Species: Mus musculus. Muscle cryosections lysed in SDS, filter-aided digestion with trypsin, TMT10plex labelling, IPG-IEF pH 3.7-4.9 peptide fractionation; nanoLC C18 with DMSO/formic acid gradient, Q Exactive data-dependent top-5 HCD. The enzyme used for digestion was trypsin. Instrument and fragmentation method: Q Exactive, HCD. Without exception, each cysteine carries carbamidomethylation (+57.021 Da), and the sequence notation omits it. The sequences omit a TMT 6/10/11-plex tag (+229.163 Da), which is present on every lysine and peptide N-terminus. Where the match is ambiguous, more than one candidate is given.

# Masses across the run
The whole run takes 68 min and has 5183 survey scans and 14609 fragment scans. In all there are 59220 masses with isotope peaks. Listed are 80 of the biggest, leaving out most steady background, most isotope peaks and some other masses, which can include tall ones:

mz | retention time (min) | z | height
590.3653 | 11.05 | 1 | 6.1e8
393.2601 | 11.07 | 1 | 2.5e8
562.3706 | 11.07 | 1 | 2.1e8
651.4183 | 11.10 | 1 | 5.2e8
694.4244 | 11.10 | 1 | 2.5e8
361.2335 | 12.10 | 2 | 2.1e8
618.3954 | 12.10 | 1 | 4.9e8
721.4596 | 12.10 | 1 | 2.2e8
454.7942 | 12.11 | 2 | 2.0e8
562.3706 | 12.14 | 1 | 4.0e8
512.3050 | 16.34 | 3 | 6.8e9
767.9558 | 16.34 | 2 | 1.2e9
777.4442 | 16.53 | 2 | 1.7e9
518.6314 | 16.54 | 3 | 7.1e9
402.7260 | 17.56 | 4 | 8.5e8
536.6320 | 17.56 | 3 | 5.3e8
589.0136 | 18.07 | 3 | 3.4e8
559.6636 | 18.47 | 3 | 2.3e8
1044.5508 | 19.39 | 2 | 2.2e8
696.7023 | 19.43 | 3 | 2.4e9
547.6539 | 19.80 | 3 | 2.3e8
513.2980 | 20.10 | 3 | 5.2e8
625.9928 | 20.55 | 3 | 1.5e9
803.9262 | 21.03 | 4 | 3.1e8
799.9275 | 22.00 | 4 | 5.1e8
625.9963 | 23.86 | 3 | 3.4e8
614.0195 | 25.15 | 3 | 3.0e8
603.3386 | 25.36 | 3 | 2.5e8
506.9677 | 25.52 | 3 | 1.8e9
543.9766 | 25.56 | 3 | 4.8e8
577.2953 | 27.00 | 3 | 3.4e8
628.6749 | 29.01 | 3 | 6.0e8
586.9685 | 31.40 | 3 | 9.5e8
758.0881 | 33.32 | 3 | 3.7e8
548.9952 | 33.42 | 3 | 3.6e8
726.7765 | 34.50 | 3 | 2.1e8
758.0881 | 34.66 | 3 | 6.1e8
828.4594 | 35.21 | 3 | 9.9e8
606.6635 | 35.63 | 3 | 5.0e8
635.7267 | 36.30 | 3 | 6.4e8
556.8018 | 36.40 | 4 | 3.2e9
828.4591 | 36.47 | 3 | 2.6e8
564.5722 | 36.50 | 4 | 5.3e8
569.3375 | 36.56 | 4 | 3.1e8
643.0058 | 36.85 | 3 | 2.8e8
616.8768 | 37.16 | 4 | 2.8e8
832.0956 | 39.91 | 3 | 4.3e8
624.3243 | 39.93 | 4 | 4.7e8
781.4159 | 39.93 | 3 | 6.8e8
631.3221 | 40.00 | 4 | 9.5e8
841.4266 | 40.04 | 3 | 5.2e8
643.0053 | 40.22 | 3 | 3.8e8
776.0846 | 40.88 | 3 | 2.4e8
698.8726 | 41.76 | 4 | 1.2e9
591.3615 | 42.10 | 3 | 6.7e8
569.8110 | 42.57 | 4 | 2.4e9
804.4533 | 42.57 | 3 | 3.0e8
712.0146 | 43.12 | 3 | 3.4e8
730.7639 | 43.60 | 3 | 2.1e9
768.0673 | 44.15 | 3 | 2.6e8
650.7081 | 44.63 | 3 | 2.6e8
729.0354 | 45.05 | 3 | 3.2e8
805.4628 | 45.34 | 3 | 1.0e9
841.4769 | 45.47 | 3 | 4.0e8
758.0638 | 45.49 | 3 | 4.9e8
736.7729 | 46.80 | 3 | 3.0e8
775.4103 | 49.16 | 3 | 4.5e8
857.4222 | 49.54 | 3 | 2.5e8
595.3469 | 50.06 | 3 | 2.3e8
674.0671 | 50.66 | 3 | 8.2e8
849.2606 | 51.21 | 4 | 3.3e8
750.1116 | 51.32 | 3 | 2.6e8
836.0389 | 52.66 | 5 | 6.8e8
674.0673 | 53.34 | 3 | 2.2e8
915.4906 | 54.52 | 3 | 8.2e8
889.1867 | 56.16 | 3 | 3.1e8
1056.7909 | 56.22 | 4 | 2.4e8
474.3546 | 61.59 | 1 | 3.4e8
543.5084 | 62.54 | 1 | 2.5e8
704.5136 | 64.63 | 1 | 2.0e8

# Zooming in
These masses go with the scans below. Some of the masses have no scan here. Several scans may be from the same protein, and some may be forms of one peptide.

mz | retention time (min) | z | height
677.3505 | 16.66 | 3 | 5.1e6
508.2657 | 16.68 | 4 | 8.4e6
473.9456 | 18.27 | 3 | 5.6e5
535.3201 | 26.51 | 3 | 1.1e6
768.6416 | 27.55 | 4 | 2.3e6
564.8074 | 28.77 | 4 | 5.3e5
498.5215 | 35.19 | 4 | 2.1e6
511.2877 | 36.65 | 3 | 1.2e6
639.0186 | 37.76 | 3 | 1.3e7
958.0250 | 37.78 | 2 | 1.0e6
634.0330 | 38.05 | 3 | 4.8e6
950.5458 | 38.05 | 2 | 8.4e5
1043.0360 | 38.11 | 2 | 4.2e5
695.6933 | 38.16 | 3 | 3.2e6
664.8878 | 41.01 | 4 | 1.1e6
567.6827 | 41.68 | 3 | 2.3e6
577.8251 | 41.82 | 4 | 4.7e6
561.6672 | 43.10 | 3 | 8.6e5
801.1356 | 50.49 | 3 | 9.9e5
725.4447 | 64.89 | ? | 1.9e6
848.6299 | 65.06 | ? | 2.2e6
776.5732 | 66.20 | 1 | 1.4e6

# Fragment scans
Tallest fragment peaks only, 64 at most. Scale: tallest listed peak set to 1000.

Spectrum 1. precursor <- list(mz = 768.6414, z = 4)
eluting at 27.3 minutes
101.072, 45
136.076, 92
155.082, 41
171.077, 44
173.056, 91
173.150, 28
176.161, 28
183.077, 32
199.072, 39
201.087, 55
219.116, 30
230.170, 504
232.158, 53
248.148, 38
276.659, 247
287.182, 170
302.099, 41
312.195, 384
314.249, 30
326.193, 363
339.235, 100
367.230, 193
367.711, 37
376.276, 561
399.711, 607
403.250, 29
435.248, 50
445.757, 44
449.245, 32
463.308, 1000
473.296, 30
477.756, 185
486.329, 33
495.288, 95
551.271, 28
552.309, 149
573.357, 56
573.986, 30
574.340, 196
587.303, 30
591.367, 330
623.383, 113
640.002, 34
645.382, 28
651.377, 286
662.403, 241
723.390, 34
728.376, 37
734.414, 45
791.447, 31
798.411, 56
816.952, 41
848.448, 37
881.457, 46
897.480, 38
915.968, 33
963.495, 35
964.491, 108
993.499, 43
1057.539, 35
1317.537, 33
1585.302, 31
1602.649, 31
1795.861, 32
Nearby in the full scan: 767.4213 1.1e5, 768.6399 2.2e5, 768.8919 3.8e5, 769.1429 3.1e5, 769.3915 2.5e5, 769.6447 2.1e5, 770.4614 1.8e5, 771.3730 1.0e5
Sequence: no reliable match

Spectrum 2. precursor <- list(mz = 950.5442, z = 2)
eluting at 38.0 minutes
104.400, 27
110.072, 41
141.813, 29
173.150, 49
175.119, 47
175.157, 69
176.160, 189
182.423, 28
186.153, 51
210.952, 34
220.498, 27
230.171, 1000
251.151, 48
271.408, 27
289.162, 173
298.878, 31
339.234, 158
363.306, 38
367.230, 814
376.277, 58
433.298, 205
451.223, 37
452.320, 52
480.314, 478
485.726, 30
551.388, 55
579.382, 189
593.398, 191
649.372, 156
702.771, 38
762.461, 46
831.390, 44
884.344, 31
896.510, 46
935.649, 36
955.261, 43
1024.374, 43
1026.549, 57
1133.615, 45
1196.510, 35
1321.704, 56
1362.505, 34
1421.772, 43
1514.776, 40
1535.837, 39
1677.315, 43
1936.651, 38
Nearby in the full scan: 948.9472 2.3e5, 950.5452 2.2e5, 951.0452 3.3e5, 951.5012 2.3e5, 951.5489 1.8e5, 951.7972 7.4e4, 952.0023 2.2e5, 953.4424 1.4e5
Sequence: HLVTSEELISEGK
Assignment confidence: very strong
Fragment annotation: {"cleaved tag": 230.171, "b1": 367.230, "b2": 480.314, "y2": 433.298, "b3": 579.382, "a1": 339.234, "y4": 649.372, "y1": 376.277, "y10": 1321.704, "a3": 551.388, "a2": 452.320, "b6": 896.510, "y5": 762.461, "imm. H": 110.072}

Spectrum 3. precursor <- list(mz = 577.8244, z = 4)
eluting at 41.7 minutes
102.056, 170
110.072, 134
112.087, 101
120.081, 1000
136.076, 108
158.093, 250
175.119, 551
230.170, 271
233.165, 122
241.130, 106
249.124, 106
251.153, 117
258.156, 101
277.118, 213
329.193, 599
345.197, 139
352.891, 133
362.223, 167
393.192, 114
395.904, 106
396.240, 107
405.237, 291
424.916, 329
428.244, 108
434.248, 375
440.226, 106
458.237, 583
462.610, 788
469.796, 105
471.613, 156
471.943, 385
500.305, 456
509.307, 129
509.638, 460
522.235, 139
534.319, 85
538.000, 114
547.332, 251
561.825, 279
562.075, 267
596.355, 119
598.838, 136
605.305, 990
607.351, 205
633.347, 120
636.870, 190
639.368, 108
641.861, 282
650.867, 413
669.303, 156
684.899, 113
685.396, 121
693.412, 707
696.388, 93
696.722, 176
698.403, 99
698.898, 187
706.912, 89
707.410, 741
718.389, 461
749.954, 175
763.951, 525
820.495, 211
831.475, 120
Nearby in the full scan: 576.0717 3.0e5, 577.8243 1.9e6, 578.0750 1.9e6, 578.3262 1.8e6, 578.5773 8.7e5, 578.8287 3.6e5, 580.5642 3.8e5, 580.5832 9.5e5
Sequence: DRPKEESLLLFEAM(ox)R
Assignment confidence: very strong
Fragment annotation: {"imm. F": 120.081, "y5-CH4SO": 605.305, "b8++": 707.410, "y3-CH4SO": 329.193, "y4-CH4SO": 458.237, "y1": 175.119, "b9++": 763.951, "y6-CH4SO": 718.389, "b9+++": 509.638, "b7++": 650.867, "b8+++": 471.943, "b7+++": 434.248, "b6+++": 405.237, "b7-H2O++": 641.861, "p-CH4SO++++": 561.825, "cleaved tag": 230.170, "p-CH4SO++++ iso1": 562.075, "b10+++": 547.332, "y1-NH3": 158.093, "internal-FE": 277.118, "b10++": 820.495, "b6++": 607.351, "b8-NH3++": 698.898, "imm. E": 102.056, "b5+++": 362.223, "y5": 669.303, "y4": 522.235, "b1": 345.197, "b6-NH3++": 598.838, "y7-CH4SO": 831.475, "b11+++": 596.355, "b2++": 251.153, "y3": 393.192, "b12+++": 639.368, "internal-FE-CO": 249.124, "b4-NH3++": 469.796, "imm. R-NH3": 112.087, "y2-CH4SO": 258.156, "b8-H2O++": 698.403, "b5-NH3++": 534.319}

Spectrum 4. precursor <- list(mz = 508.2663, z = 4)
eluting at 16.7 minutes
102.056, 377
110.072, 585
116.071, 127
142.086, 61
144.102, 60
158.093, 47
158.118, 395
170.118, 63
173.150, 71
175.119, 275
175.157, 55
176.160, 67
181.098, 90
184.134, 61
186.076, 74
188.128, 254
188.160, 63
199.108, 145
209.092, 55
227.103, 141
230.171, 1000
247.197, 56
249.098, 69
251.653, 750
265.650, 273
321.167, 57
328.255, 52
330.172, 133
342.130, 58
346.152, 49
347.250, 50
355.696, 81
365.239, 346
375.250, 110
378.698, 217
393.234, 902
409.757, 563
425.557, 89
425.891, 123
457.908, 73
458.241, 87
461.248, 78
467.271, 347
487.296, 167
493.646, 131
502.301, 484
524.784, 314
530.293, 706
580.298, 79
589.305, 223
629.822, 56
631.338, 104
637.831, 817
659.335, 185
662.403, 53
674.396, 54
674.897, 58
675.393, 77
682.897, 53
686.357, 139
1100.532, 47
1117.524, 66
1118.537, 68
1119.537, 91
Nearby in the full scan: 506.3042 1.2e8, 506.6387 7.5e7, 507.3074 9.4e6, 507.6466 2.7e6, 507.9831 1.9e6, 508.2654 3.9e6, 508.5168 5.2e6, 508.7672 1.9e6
Sequence: YHEPPEDDKASQR
Assignment confidence: very strong
Fragment annotation: {"cleaved tag": 230.171, "b1": 393.234, "y9++": 637.831, "b2": 530.293, "imm. H": 110.072, "y5++": 409.757, "a2": 502.301, "imm. E": 102.056, "y6++": 467.271, "a1": 365.239, "y7++": 524.784, "y1": 175.119, "b2++": 265.650, "y8++": 589.305, "b4++": 378.698, "b3": 659.335, "internal-EP-CO": 199.108, "internal-EP": 227.103, "y10++": 686.357, "b3++": 330.172, "y9+++ iso1": 425.891, "a3": 631.338, "y9+++": 425.557, "y10+++ iso1": 458.241, "y8-H2O++": 580.298, "y4": 461.248, "y10+++": 457.908, "internal-PED": 342.130, "b3-H2O++": 321.167, "internal-EP-H2O": 209.092, "y1-NH3": 158.093}

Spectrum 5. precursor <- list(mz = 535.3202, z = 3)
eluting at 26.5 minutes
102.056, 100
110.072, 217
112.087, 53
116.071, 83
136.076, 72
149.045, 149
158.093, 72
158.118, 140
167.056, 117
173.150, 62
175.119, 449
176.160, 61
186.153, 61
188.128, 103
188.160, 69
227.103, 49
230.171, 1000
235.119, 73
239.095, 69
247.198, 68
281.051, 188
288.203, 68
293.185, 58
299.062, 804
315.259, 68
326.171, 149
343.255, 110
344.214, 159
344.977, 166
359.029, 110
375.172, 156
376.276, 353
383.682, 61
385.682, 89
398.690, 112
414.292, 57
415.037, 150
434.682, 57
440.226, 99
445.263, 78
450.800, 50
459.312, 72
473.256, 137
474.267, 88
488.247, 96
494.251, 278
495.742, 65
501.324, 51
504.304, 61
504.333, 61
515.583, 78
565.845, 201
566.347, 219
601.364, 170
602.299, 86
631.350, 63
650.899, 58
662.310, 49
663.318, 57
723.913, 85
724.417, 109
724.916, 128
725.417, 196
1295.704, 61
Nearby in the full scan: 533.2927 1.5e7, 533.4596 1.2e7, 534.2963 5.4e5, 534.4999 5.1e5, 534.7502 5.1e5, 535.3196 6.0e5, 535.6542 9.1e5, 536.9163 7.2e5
Sequence: LAEKTEAVER
Assignment confidence: very strong
Fragment annotation: {"cleaved tag": 230.171, "y1": 175.119, "b6++ iso1": 566.347, "b6++": 565.845, "b7++": 601.364, "b1": 343.255, "imm. E": 102.056, "y4": 474.267, "y1-NH3": 158.093, "a1": 315.259, "y9++": 631.350, "b8++": 650.899, "b2": 414.292, "imm. R-NH3": 112.087, "b5++": 501.324, "b4++": 450.800}

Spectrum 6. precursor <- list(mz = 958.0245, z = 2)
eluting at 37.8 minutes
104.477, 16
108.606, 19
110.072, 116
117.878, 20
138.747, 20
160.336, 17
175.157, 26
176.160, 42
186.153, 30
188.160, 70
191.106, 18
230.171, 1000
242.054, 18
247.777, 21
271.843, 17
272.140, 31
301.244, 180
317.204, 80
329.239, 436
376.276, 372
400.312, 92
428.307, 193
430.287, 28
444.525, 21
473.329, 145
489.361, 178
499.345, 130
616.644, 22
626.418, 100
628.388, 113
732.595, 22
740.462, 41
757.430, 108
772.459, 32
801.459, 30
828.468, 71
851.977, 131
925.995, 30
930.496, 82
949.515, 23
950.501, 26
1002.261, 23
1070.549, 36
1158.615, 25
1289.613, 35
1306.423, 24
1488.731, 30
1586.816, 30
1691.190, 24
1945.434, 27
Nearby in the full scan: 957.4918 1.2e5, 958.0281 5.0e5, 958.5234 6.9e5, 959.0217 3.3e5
Sequence: VVAEEAW(diox)ENHLK
Assignment confidence: strong
Fragment annotation: {"cleaved tag": 230.171, "b1": 329.239, "y1": 376.276, "b2": 428.307, "a1": 301.244, "y2": 489.361, "b3": 499.345, "imm. H": 110.072, "b4": 628.388, "b5": 757.430, "y3": 626.418, "a2": 400.312, "b6": 828.468, "y4": 740.462, "y6-NH3": 1070.549, "b9": 1289.613, "y11": 1586.816, "y7": 1158.615, "p-NH3++": 949.515}

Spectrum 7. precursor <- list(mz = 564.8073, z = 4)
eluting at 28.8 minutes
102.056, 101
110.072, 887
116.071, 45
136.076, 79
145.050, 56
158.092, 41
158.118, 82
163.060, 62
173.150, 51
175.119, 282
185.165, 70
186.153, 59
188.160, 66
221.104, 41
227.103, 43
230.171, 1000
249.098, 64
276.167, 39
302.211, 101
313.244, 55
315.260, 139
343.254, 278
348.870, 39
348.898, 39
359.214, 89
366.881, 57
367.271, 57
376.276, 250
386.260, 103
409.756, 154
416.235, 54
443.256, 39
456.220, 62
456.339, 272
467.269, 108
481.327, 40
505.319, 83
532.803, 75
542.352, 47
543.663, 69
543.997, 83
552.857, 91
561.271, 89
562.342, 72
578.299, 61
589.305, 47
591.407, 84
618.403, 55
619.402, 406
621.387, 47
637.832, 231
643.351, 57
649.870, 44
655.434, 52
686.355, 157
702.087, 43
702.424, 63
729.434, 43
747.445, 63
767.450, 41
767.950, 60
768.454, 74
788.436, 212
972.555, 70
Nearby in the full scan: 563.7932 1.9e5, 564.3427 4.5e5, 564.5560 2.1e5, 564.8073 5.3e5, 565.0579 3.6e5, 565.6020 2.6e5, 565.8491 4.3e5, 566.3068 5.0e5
Compared with scan 4, the neutral mass is about 226.16 Da heavier. Recurring here: that scan's y1, y5++, y6++, y8++, y9++ and y10++. Moved by the same mass, divided by the ion's charge: that scan's b1 to 619.402 (b3 here), b3++ to 443.256 (b5++ here).
Sequence: LLYHEPPEDDKASQR
Assignment confidence: very strong
Fragment annotation: {"cleaved tag": 230.171, "imm. H": 110.072, "b3": 619.402, "y1": 175.119, "b1": 343.254, "b2": 456.339, "y9++": 637.832, "y10++": 686.355, "y5++": 409.756, "a1": 315.260, "y6++": 467.269, "imm. E": 102.056, "a3": 591.407, "imm. Y": 136.076, "y8++": 589.305, "internal-EP": 227.103, "y1-NH3": 158.092, "b5++": 443.256}

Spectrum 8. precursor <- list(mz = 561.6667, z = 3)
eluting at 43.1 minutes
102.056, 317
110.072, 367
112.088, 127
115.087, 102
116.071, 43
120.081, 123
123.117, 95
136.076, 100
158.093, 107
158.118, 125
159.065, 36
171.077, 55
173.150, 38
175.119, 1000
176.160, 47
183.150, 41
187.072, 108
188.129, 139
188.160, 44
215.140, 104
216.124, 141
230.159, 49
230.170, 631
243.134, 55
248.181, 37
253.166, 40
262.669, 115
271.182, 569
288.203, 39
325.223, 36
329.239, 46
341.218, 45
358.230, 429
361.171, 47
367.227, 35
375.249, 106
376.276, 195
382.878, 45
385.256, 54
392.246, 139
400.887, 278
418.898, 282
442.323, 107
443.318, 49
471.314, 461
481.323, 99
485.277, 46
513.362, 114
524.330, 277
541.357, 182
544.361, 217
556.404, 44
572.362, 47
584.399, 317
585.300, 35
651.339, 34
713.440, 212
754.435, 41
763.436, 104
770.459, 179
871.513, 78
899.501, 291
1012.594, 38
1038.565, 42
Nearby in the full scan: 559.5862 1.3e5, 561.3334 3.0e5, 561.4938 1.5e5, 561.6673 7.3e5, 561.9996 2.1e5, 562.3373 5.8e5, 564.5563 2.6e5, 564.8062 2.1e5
Sequence: QLLEGELEPLRR picked at isotope +1
Assignment confidence: very strong
Fragment annotation: {"y1": 175.119, "cleaved tag": 230.170, "y4++": 271.182, "b2": 471.314, "b1": 358.230, "b3": 584.399, "imm. E": 102.056, "b6": 899.501, "y4-NH3": 524.330, "b4": 713.440, "y4": 541.357, "b5": 770.459, "y6++": 392.246, "imm. R-NH3": 112.088, "y4-NH3++": 262.669, "internal-EG": 187.072, "y1-NH3": 158.093, "internal-LE-CO": 215.140, "a6": 871.513, "internal-LE": 243.134, "a2": 443.318, "y8++": 485.277, "a3": 556.404, "b11++": 754.435, "b7": 1012.594}

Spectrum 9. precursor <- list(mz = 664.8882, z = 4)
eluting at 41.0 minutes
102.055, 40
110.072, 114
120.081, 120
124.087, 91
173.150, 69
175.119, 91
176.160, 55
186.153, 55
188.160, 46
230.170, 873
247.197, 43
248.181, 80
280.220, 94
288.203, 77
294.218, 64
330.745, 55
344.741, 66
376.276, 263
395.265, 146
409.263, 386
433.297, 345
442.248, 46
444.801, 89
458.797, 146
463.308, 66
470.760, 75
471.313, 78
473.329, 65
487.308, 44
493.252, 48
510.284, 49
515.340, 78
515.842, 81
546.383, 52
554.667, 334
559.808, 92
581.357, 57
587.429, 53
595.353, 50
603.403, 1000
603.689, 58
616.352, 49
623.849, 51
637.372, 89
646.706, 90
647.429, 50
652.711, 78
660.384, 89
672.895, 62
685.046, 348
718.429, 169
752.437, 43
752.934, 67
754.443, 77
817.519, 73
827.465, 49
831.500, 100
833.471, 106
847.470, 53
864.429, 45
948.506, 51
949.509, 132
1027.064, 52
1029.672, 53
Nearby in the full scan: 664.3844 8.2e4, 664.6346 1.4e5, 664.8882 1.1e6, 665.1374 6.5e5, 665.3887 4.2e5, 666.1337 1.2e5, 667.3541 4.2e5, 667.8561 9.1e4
Sequence: KTEVLCKDFEN(deam)GIGK picked at isotope +1
Assignment confidence: weak
Alternatives: KTEVLCKDFEDGIGK picked at isotope +1, very weak
Fragment annotation for the leading candidate: {"y4": 603.403, "cleaved tag": 230.170, "b3++": 409.263, "b11+++": 685.046, "y2": 433.297, "b8+++": 554.667, "y1": 376.276, "y5": 718.429, "b4++": 458.797, "imm. F": 120.081, "b8++": 831.500, "b10+++": 646.706, "p-NH3++++": 660.384, "b5++ iso1": 515.842, "b5++": 515.340, "b3": 817.519, "b2++": 344.741, "b1++": 294.218, "b9+++": 603.689, "b1": 587.429, "y6": 847.470, "b5": 1029.672, "y3": 546.383, "b11++": 1027.064, "b6++": 595.353, "imm. E": 102.055}

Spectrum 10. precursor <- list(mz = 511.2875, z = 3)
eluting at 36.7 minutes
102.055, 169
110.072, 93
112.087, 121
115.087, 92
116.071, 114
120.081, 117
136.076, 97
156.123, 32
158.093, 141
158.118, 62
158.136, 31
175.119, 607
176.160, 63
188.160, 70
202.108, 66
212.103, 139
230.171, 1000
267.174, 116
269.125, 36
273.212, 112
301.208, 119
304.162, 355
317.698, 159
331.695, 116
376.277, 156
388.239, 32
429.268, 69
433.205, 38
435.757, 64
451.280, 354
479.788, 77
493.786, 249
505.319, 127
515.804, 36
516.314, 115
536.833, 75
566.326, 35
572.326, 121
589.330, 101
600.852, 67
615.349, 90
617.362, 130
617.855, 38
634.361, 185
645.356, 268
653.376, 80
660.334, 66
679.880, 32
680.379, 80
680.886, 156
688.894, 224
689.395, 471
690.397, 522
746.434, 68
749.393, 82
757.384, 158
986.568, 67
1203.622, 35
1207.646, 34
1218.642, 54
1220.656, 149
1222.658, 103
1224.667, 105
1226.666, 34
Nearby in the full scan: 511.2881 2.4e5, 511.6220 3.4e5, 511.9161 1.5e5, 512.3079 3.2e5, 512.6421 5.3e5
Sequence: FRELPNIEER
Assignment confidence: very strong
Fragment annotation: {"cleaved tag": 230.171, "y1": 175.119, "y2": 304.162, "b3-NH3": 645.356, "b6++": 493.786, "imm. E": 102.055, "y6": 757.384, "y1-NH3": 158.093, "imm. R-NH3": 112.087, "imm. F": 120.081, "b3++": 331.695, "b2++": 267.174, "b2-NH3": 516.314, "b6": 986.568, "y5": 660.334, "y3": 433.205, "b4++": 388.239}

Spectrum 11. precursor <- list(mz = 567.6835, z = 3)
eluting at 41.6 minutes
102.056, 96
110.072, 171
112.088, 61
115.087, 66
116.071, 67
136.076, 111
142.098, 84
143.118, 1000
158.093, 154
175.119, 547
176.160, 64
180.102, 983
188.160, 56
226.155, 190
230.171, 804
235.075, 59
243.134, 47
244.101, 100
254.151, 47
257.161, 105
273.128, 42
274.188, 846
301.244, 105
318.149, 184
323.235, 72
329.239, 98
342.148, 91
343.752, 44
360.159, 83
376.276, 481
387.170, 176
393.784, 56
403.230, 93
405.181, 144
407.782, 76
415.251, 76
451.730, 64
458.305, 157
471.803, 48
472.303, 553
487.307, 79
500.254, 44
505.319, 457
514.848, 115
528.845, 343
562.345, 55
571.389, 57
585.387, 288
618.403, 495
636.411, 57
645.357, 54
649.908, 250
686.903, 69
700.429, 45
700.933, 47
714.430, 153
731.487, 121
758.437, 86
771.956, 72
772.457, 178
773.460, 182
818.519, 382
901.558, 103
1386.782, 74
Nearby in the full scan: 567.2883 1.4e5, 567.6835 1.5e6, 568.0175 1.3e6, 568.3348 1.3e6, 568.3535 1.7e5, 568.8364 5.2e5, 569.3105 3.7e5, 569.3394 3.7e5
Sequence: VKQELLEEVR
Assignment confidence: very strong
Fragment annotation: {"y2": 274.188, "cleaved tag": 230.171, "b4++": 472.303, "y1": 175.119, "b5++": 528.845, "b6++": 585.387, "b7++": 649.908, "y1-NH3": 158.093, "b8++": 714.430, "a1": 301.244, "y2-NH3": 257.161, "b1": 329.239, "imm. E": 102.056, "y3": 403.230, "y6": 758.437, "b3++": 407.782, "y9++": 686.903, "imm. R-NH3": 112.088, "y5": 645.357, "b2++": 343.752}

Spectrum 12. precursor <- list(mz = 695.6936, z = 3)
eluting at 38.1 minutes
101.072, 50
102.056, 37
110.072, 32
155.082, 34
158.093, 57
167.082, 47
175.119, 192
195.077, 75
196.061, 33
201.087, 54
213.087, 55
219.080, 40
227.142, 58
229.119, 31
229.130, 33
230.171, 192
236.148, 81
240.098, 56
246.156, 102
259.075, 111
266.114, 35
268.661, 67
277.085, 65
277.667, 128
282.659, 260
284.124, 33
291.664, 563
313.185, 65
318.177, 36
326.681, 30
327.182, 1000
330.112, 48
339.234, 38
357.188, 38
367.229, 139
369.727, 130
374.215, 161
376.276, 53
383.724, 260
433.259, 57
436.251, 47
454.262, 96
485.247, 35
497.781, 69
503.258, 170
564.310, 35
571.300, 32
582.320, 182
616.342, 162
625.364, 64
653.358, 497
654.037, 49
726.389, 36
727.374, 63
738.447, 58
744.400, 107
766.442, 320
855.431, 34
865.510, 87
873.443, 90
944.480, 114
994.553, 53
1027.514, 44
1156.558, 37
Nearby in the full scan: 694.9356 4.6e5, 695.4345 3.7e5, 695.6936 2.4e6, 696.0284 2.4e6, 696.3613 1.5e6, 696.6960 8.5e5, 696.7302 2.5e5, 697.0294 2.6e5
Sequence: HSQALVEM(ox)AEQLEQAR
Assignment confidence: very strong
Fragment annotation: {"b4++": 327.182, "b3++": 291.664, "b4": 653.358, "b5": 766.442, "b3-H2O++": 282.659, "b5++": 383.724, "y1": 175.119, "cleaved tag": 230.171, "b3": 582.320, "y4": 503.258, "y5": 616.342, "y3": 374.215, "b1": 367.229, "y8": 944.480, "internal-EM(ox)-H2O": 259.075, "y6": 744.400, "y2": 246.156, "b2": 454.262, "y7": 873.443, "b6": 865.510, "b7++": 497.781, "internal-EM(ox)": 277.085, "internal-QAL": 313.185, "a4": 625.364, "y6-NH3": 727.374, "a5": 738.447, "b6++": 433.259, "y1-NH3": 158.093, "internal-AE": 201.087, "b7": 994.553, "imm. Q": 101.072, "b2-H2O": 436.251, "y9-CH4SO": 1027.514, "internal-M(ox)A": 219.080, "y3-NH3": 357.188, "a1": 339.234, "imm. E": 102.056, "y10-CH4SO": 1156.558, "b4-H2O++": 318.177, "y6-H2O": 726.389, "y4-H2O": 485.247, "b3-H2O": 564.310, "y7-H2O": 855.431, "y2-NH3": 229.130, "imm. H": 110.072, "b8++": 571.300, "internal-VE": 229.119}

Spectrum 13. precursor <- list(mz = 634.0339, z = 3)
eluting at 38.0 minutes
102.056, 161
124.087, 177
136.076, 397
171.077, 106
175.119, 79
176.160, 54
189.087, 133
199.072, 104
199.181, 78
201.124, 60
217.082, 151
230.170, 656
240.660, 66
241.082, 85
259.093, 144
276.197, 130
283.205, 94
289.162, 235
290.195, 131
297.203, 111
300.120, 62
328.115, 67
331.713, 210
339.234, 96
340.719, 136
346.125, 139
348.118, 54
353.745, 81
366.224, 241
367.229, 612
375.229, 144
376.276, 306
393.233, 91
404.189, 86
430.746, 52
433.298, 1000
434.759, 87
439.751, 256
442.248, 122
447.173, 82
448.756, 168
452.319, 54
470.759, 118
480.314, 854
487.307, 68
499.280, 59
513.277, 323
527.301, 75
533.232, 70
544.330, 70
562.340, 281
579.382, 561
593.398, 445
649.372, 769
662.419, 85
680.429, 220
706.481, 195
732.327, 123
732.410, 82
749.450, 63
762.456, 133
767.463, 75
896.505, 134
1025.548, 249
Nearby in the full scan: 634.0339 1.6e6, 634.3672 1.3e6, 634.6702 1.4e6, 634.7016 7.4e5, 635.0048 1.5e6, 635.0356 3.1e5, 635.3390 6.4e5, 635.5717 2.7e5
Same neutral mass as scan 2, in a different charge state and at about the same time. Shared peaks include that scan's b1, b2, b3, b6, y1, y2, y4 and y5.
Sequence: HLVTSEELISEGK
Assignment confidence: very strong
Fragment annotation: {"y2": 433.298, "b2": 480.314, "y4": 649.372, "cleaved tag": 230.170, "b1": 367.229, "b3": 579.382, "b7++": 513.277, "y1": 376.276, "y3": 562.340, "b6-H2O++": 439.751, "b7": 1025.548, "b4": 680.429, "b4-H2O++": 331.713, "b6++": 448.756, "imm. E": 102.056, "internal-SE": 217.082, "b5-H2O++": 375.229, "internal-EE": 259.093, "internal-SEE": 346.125, "b4++": 340.719, "b6": 896.505, "internal-TS": 189.087, "y5": 762.456, "b3++": 290.195, "internal-TS-H2O": 171.077, "internal-SE-H2O": 199.072, "a1": 339.234, "internal-EE-H2O": 241.082, "b4-H2O": 662.419, "internal-TSEE": 447.173, "b5": 767.463, "y3-H2O": 544.330, "internal-SEE-H2O": 328.115, "b2++": 240.660, "b5-H2O": 749.450, "internal-VT": 201.124, "a2": 452.319}
Likely interfering peptide: HILIYSDVAQEDGGR (3+), giving y1 175.119, y3 289.162, y4 404.189, y5 533.232, b3 593.398, b4 706.481, y7 732.327

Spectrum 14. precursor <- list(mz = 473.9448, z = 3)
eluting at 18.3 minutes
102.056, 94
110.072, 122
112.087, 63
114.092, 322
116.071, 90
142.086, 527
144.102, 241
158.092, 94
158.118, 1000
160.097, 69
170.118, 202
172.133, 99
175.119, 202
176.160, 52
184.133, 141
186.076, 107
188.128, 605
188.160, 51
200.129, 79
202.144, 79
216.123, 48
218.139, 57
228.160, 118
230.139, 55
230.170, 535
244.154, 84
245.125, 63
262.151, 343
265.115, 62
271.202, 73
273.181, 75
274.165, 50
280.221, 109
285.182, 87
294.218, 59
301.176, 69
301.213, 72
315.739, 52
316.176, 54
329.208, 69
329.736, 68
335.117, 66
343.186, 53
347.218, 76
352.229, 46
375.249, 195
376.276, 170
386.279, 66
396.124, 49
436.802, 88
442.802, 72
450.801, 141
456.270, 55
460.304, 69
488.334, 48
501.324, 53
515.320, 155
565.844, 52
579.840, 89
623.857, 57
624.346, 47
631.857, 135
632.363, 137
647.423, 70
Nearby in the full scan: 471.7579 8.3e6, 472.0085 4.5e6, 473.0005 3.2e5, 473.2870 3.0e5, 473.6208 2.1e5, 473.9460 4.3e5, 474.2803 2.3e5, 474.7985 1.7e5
Sequence: KALEEESR
Assignment confidence: very strong
Fragment annotation: {"cleaved tag": 230.170, "y2": 262.151, "y1": 175.119, "b5++": 515.320, "b4++": 450.801, "imm. E": 102.056, "y1-NH3": 158.092, "b6++": 579.840, "b2++": 329.736, "b3++": 386.279, "y2-NH3": 245.125, "imm. R-NH3": 112.087, "b1++": 294.218}

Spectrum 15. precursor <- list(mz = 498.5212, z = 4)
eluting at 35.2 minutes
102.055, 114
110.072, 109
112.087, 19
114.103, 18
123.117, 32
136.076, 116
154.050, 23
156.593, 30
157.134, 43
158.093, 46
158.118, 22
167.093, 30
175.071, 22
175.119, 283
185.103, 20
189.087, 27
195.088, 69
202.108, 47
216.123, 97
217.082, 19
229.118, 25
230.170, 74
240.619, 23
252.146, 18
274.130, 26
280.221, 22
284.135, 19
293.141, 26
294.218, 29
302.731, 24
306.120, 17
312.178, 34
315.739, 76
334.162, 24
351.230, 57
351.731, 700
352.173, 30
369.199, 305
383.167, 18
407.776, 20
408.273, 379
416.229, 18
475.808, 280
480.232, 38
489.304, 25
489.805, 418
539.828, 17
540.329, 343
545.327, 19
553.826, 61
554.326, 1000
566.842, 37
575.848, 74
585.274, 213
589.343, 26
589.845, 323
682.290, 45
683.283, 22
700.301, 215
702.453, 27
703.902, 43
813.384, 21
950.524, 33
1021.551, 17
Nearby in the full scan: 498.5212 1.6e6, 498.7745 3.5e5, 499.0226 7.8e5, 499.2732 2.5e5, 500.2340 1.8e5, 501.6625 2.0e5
Sequence: KDLYEAIDSEGHR
Assignment confidence: very strong
Fragment annotation: {"b5++": 554.326, "b2++": 351.731, "b4++": 489.805, "b3++": 408.273, "b6++": 589.845, "y3": 369.199, "y1": 175.119, "y6": 700.301, "y5": 585.274, "imm. Y": 136.076, "imm. E": 102.055, "imm. H": 110.072, "cleaved tag": 230.170, "internal-GH": 195.088, "y1-NH3": 158.093, "y6-H2O": 682.290, "b8++": 703.902, "y4-H2O": 480.232, "y2": 312.178, "y3-NH3": 352.173, "internal-GH-CO": 167.093, "y2++": 156.593, "b1++": 294.218, "internal-SE-CO": 189.087, "b2": 702.453, "y5++": 293.141, "internal-DL": 229.118, "y4-H2O++": 240.619, "y7": 813.384, "y3++": 185.103, "internal-SE": 217.082, "y5-H2O++": 284.135, "imm. R-NH3": 112.087}

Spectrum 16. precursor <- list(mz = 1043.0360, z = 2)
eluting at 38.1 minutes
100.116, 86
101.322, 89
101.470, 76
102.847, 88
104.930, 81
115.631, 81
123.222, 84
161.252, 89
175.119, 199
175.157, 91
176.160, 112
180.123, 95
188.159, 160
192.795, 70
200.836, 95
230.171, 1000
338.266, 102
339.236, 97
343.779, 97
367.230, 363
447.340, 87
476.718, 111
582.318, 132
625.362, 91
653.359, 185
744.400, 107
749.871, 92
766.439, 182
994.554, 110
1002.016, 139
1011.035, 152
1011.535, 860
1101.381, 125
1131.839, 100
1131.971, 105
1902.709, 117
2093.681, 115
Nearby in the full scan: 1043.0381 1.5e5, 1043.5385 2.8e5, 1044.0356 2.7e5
Same neutral mass as scan 12, at another charge and at about the same time. Shared peaks include that scan's b1, b3, b4, b5, b7, y1 and y6.
Sequence: HSQALVEM(ox)AEQLEQAR
Assignment confidence: strong
Fragment annotation: {"cleaved tag": 230.171, "b1": 367.230, "y1": 175.119, "b4": 653.359, "b5": 766.439, "p-CH4SO++": 1011.035, "b3": 582.318, "b7": 994.554, "y6": 744.400, "a1": 339.236, "a4": 625.362}

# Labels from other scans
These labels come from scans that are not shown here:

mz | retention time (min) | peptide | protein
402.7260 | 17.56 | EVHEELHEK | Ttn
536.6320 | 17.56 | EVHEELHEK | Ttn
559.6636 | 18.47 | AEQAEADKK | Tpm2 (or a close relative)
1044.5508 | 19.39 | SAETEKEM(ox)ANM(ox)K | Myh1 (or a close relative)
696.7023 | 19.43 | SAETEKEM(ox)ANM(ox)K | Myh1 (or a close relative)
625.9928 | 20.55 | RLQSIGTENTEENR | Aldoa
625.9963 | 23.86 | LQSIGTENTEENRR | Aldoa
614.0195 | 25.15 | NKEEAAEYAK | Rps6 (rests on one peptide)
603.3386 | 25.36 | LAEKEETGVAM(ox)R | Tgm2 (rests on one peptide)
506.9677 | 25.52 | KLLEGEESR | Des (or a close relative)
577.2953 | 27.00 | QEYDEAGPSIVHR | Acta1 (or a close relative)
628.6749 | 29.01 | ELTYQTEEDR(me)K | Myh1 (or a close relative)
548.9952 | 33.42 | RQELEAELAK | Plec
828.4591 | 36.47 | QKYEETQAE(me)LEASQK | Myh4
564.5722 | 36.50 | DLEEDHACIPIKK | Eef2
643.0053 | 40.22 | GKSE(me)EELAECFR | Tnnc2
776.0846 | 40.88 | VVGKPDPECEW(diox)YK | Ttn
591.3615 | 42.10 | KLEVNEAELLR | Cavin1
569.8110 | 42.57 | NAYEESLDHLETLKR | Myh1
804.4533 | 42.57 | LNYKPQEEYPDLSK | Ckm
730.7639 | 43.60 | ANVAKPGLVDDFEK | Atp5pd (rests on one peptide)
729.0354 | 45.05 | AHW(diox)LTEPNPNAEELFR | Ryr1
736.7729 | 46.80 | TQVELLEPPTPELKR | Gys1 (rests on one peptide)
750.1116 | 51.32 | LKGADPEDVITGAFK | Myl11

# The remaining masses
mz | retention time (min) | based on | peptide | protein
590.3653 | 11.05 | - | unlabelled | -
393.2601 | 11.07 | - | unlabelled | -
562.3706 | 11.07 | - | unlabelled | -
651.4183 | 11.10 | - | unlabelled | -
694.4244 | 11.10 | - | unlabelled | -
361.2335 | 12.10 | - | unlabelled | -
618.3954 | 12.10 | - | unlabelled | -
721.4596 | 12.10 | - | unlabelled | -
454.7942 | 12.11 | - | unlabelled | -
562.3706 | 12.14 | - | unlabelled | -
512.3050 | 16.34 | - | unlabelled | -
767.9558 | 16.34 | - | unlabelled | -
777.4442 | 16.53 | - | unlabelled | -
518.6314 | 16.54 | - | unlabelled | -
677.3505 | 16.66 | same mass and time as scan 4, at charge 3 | YHEPPEDDKASQR | Casq1
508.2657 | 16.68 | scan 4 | YHEPPEDDKASQR | Casq1
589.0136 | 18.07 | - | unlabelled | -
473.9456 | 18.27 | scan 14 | KALEEESR | Myh14
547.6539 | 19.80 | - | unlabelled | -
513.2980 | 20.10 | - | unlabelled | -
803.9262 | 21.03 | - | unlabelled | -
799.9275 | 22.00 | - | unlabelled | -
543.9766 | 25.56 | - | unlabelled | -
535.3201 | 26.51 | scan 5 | LAEKTEAVER | Myh14
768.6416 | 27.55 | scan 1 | unlabelled | -
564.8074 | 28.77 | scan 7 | LLYHEPPEDDKASQR | Casq1
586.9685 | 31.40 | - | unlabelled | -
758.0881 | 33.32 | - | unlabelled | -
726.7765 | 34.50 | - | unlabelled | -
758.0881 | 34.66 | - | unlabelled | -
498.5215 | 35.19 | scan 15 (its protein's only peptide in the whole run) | KDLYEAIDSEGHR | Smim8 (rests on one peptide)
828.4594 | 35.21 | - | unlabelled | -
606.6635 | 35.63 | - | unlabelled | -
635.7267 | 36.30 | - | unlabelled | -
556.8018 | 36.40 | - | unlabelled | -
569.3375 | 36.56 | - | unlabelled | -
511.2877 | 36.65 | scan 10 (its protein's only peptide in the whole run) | FRELPNIEER | Col6a3 (rests on one peptide)
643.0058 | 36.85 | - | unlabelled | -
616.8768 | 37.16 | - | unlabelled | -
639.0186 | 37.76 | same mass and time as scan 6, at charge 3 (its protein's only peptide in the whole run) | VVAEEAW(diox)ENHLK | Usp15 (rests on one peptide)
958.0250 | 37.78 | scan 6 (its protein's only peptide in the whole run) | VVAEEAW(diox)ENHLK | Usp15 (rests on one peptide)
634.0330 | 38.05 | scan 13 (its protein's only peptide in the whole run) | HLVTSEELISEGK | Nudt5 (rests on one peptide)
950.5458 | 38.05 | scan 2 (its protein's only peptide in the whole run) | HLVTSEELISEGK | Nudt5 (rests on one peptide)
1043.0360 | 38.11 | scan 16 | HSQALVEM(ox)AEQLEQAR | Myh14
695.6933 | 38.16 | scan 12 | HSQALVEM(ox)AEQLEQAR | Myh14
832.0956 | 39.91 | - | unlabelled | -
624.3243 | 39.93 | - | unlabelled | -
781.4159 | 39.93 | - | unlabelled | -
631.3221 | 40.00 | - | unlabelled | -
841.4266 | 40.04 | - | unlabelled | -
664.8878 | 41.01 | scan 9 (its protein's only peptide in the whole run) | KTEVLCKDFEN(deam)GIGK picked at isotope +1 (uncertain) | Cpt2, if the peptide is right (rests on one peptide)
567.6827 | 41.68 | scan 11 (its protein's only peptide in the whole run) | VKQELLEEVR | Vasp (rests on one peptide)
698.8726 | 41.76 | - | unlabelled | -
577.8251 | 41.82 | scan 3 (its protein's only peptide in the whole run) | DRPKEESLLLFEAM(ox)R | Qars1 (rests on one peptide)
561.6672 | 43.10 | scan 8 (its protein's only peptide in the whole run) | QLLEGELEPLRR picked at isotope +1 | Ppl (rests on one peptide)
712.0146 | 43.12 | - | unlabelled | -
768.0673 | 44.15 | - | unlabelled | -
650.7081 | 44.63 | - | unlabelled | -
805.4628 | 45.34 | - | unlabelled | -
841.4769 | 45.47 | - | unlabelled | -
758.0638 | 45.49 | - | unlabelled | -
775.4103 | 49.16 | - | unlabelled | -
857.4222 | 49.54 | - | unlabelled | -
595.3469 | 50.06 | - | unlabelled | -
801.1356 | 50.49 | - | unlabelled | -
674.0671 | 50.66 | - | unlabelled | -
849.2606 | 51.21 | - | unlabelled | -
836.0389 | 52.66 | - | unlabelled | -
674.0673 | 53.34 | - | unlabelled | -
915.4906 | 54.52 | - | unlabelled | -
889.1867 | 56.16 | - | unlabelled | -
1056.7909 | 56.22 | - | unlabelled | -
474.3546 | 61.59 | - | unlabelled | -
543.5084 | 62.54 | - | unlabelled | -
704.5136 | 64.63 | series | likely a PEG-type polymer or detergent, one of a series with steps of C2H4O | -
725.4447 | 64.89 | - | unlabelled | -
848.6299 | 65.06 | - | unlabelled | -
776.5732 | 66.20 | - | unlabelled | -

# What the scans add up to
- Scans 4 and 7: 2 peptides of Calsequestrin-1 (Casq1, O09165). These scans cover residues 69-83 of its 405 residues.
- Scans 5, 12, 14 and 16: 3 peptides of Myosin-14 (Myh14, Q6URW6). These scans cover residues 1202-1209, 1222-1237 and 1429-1438 of its 2000 residues.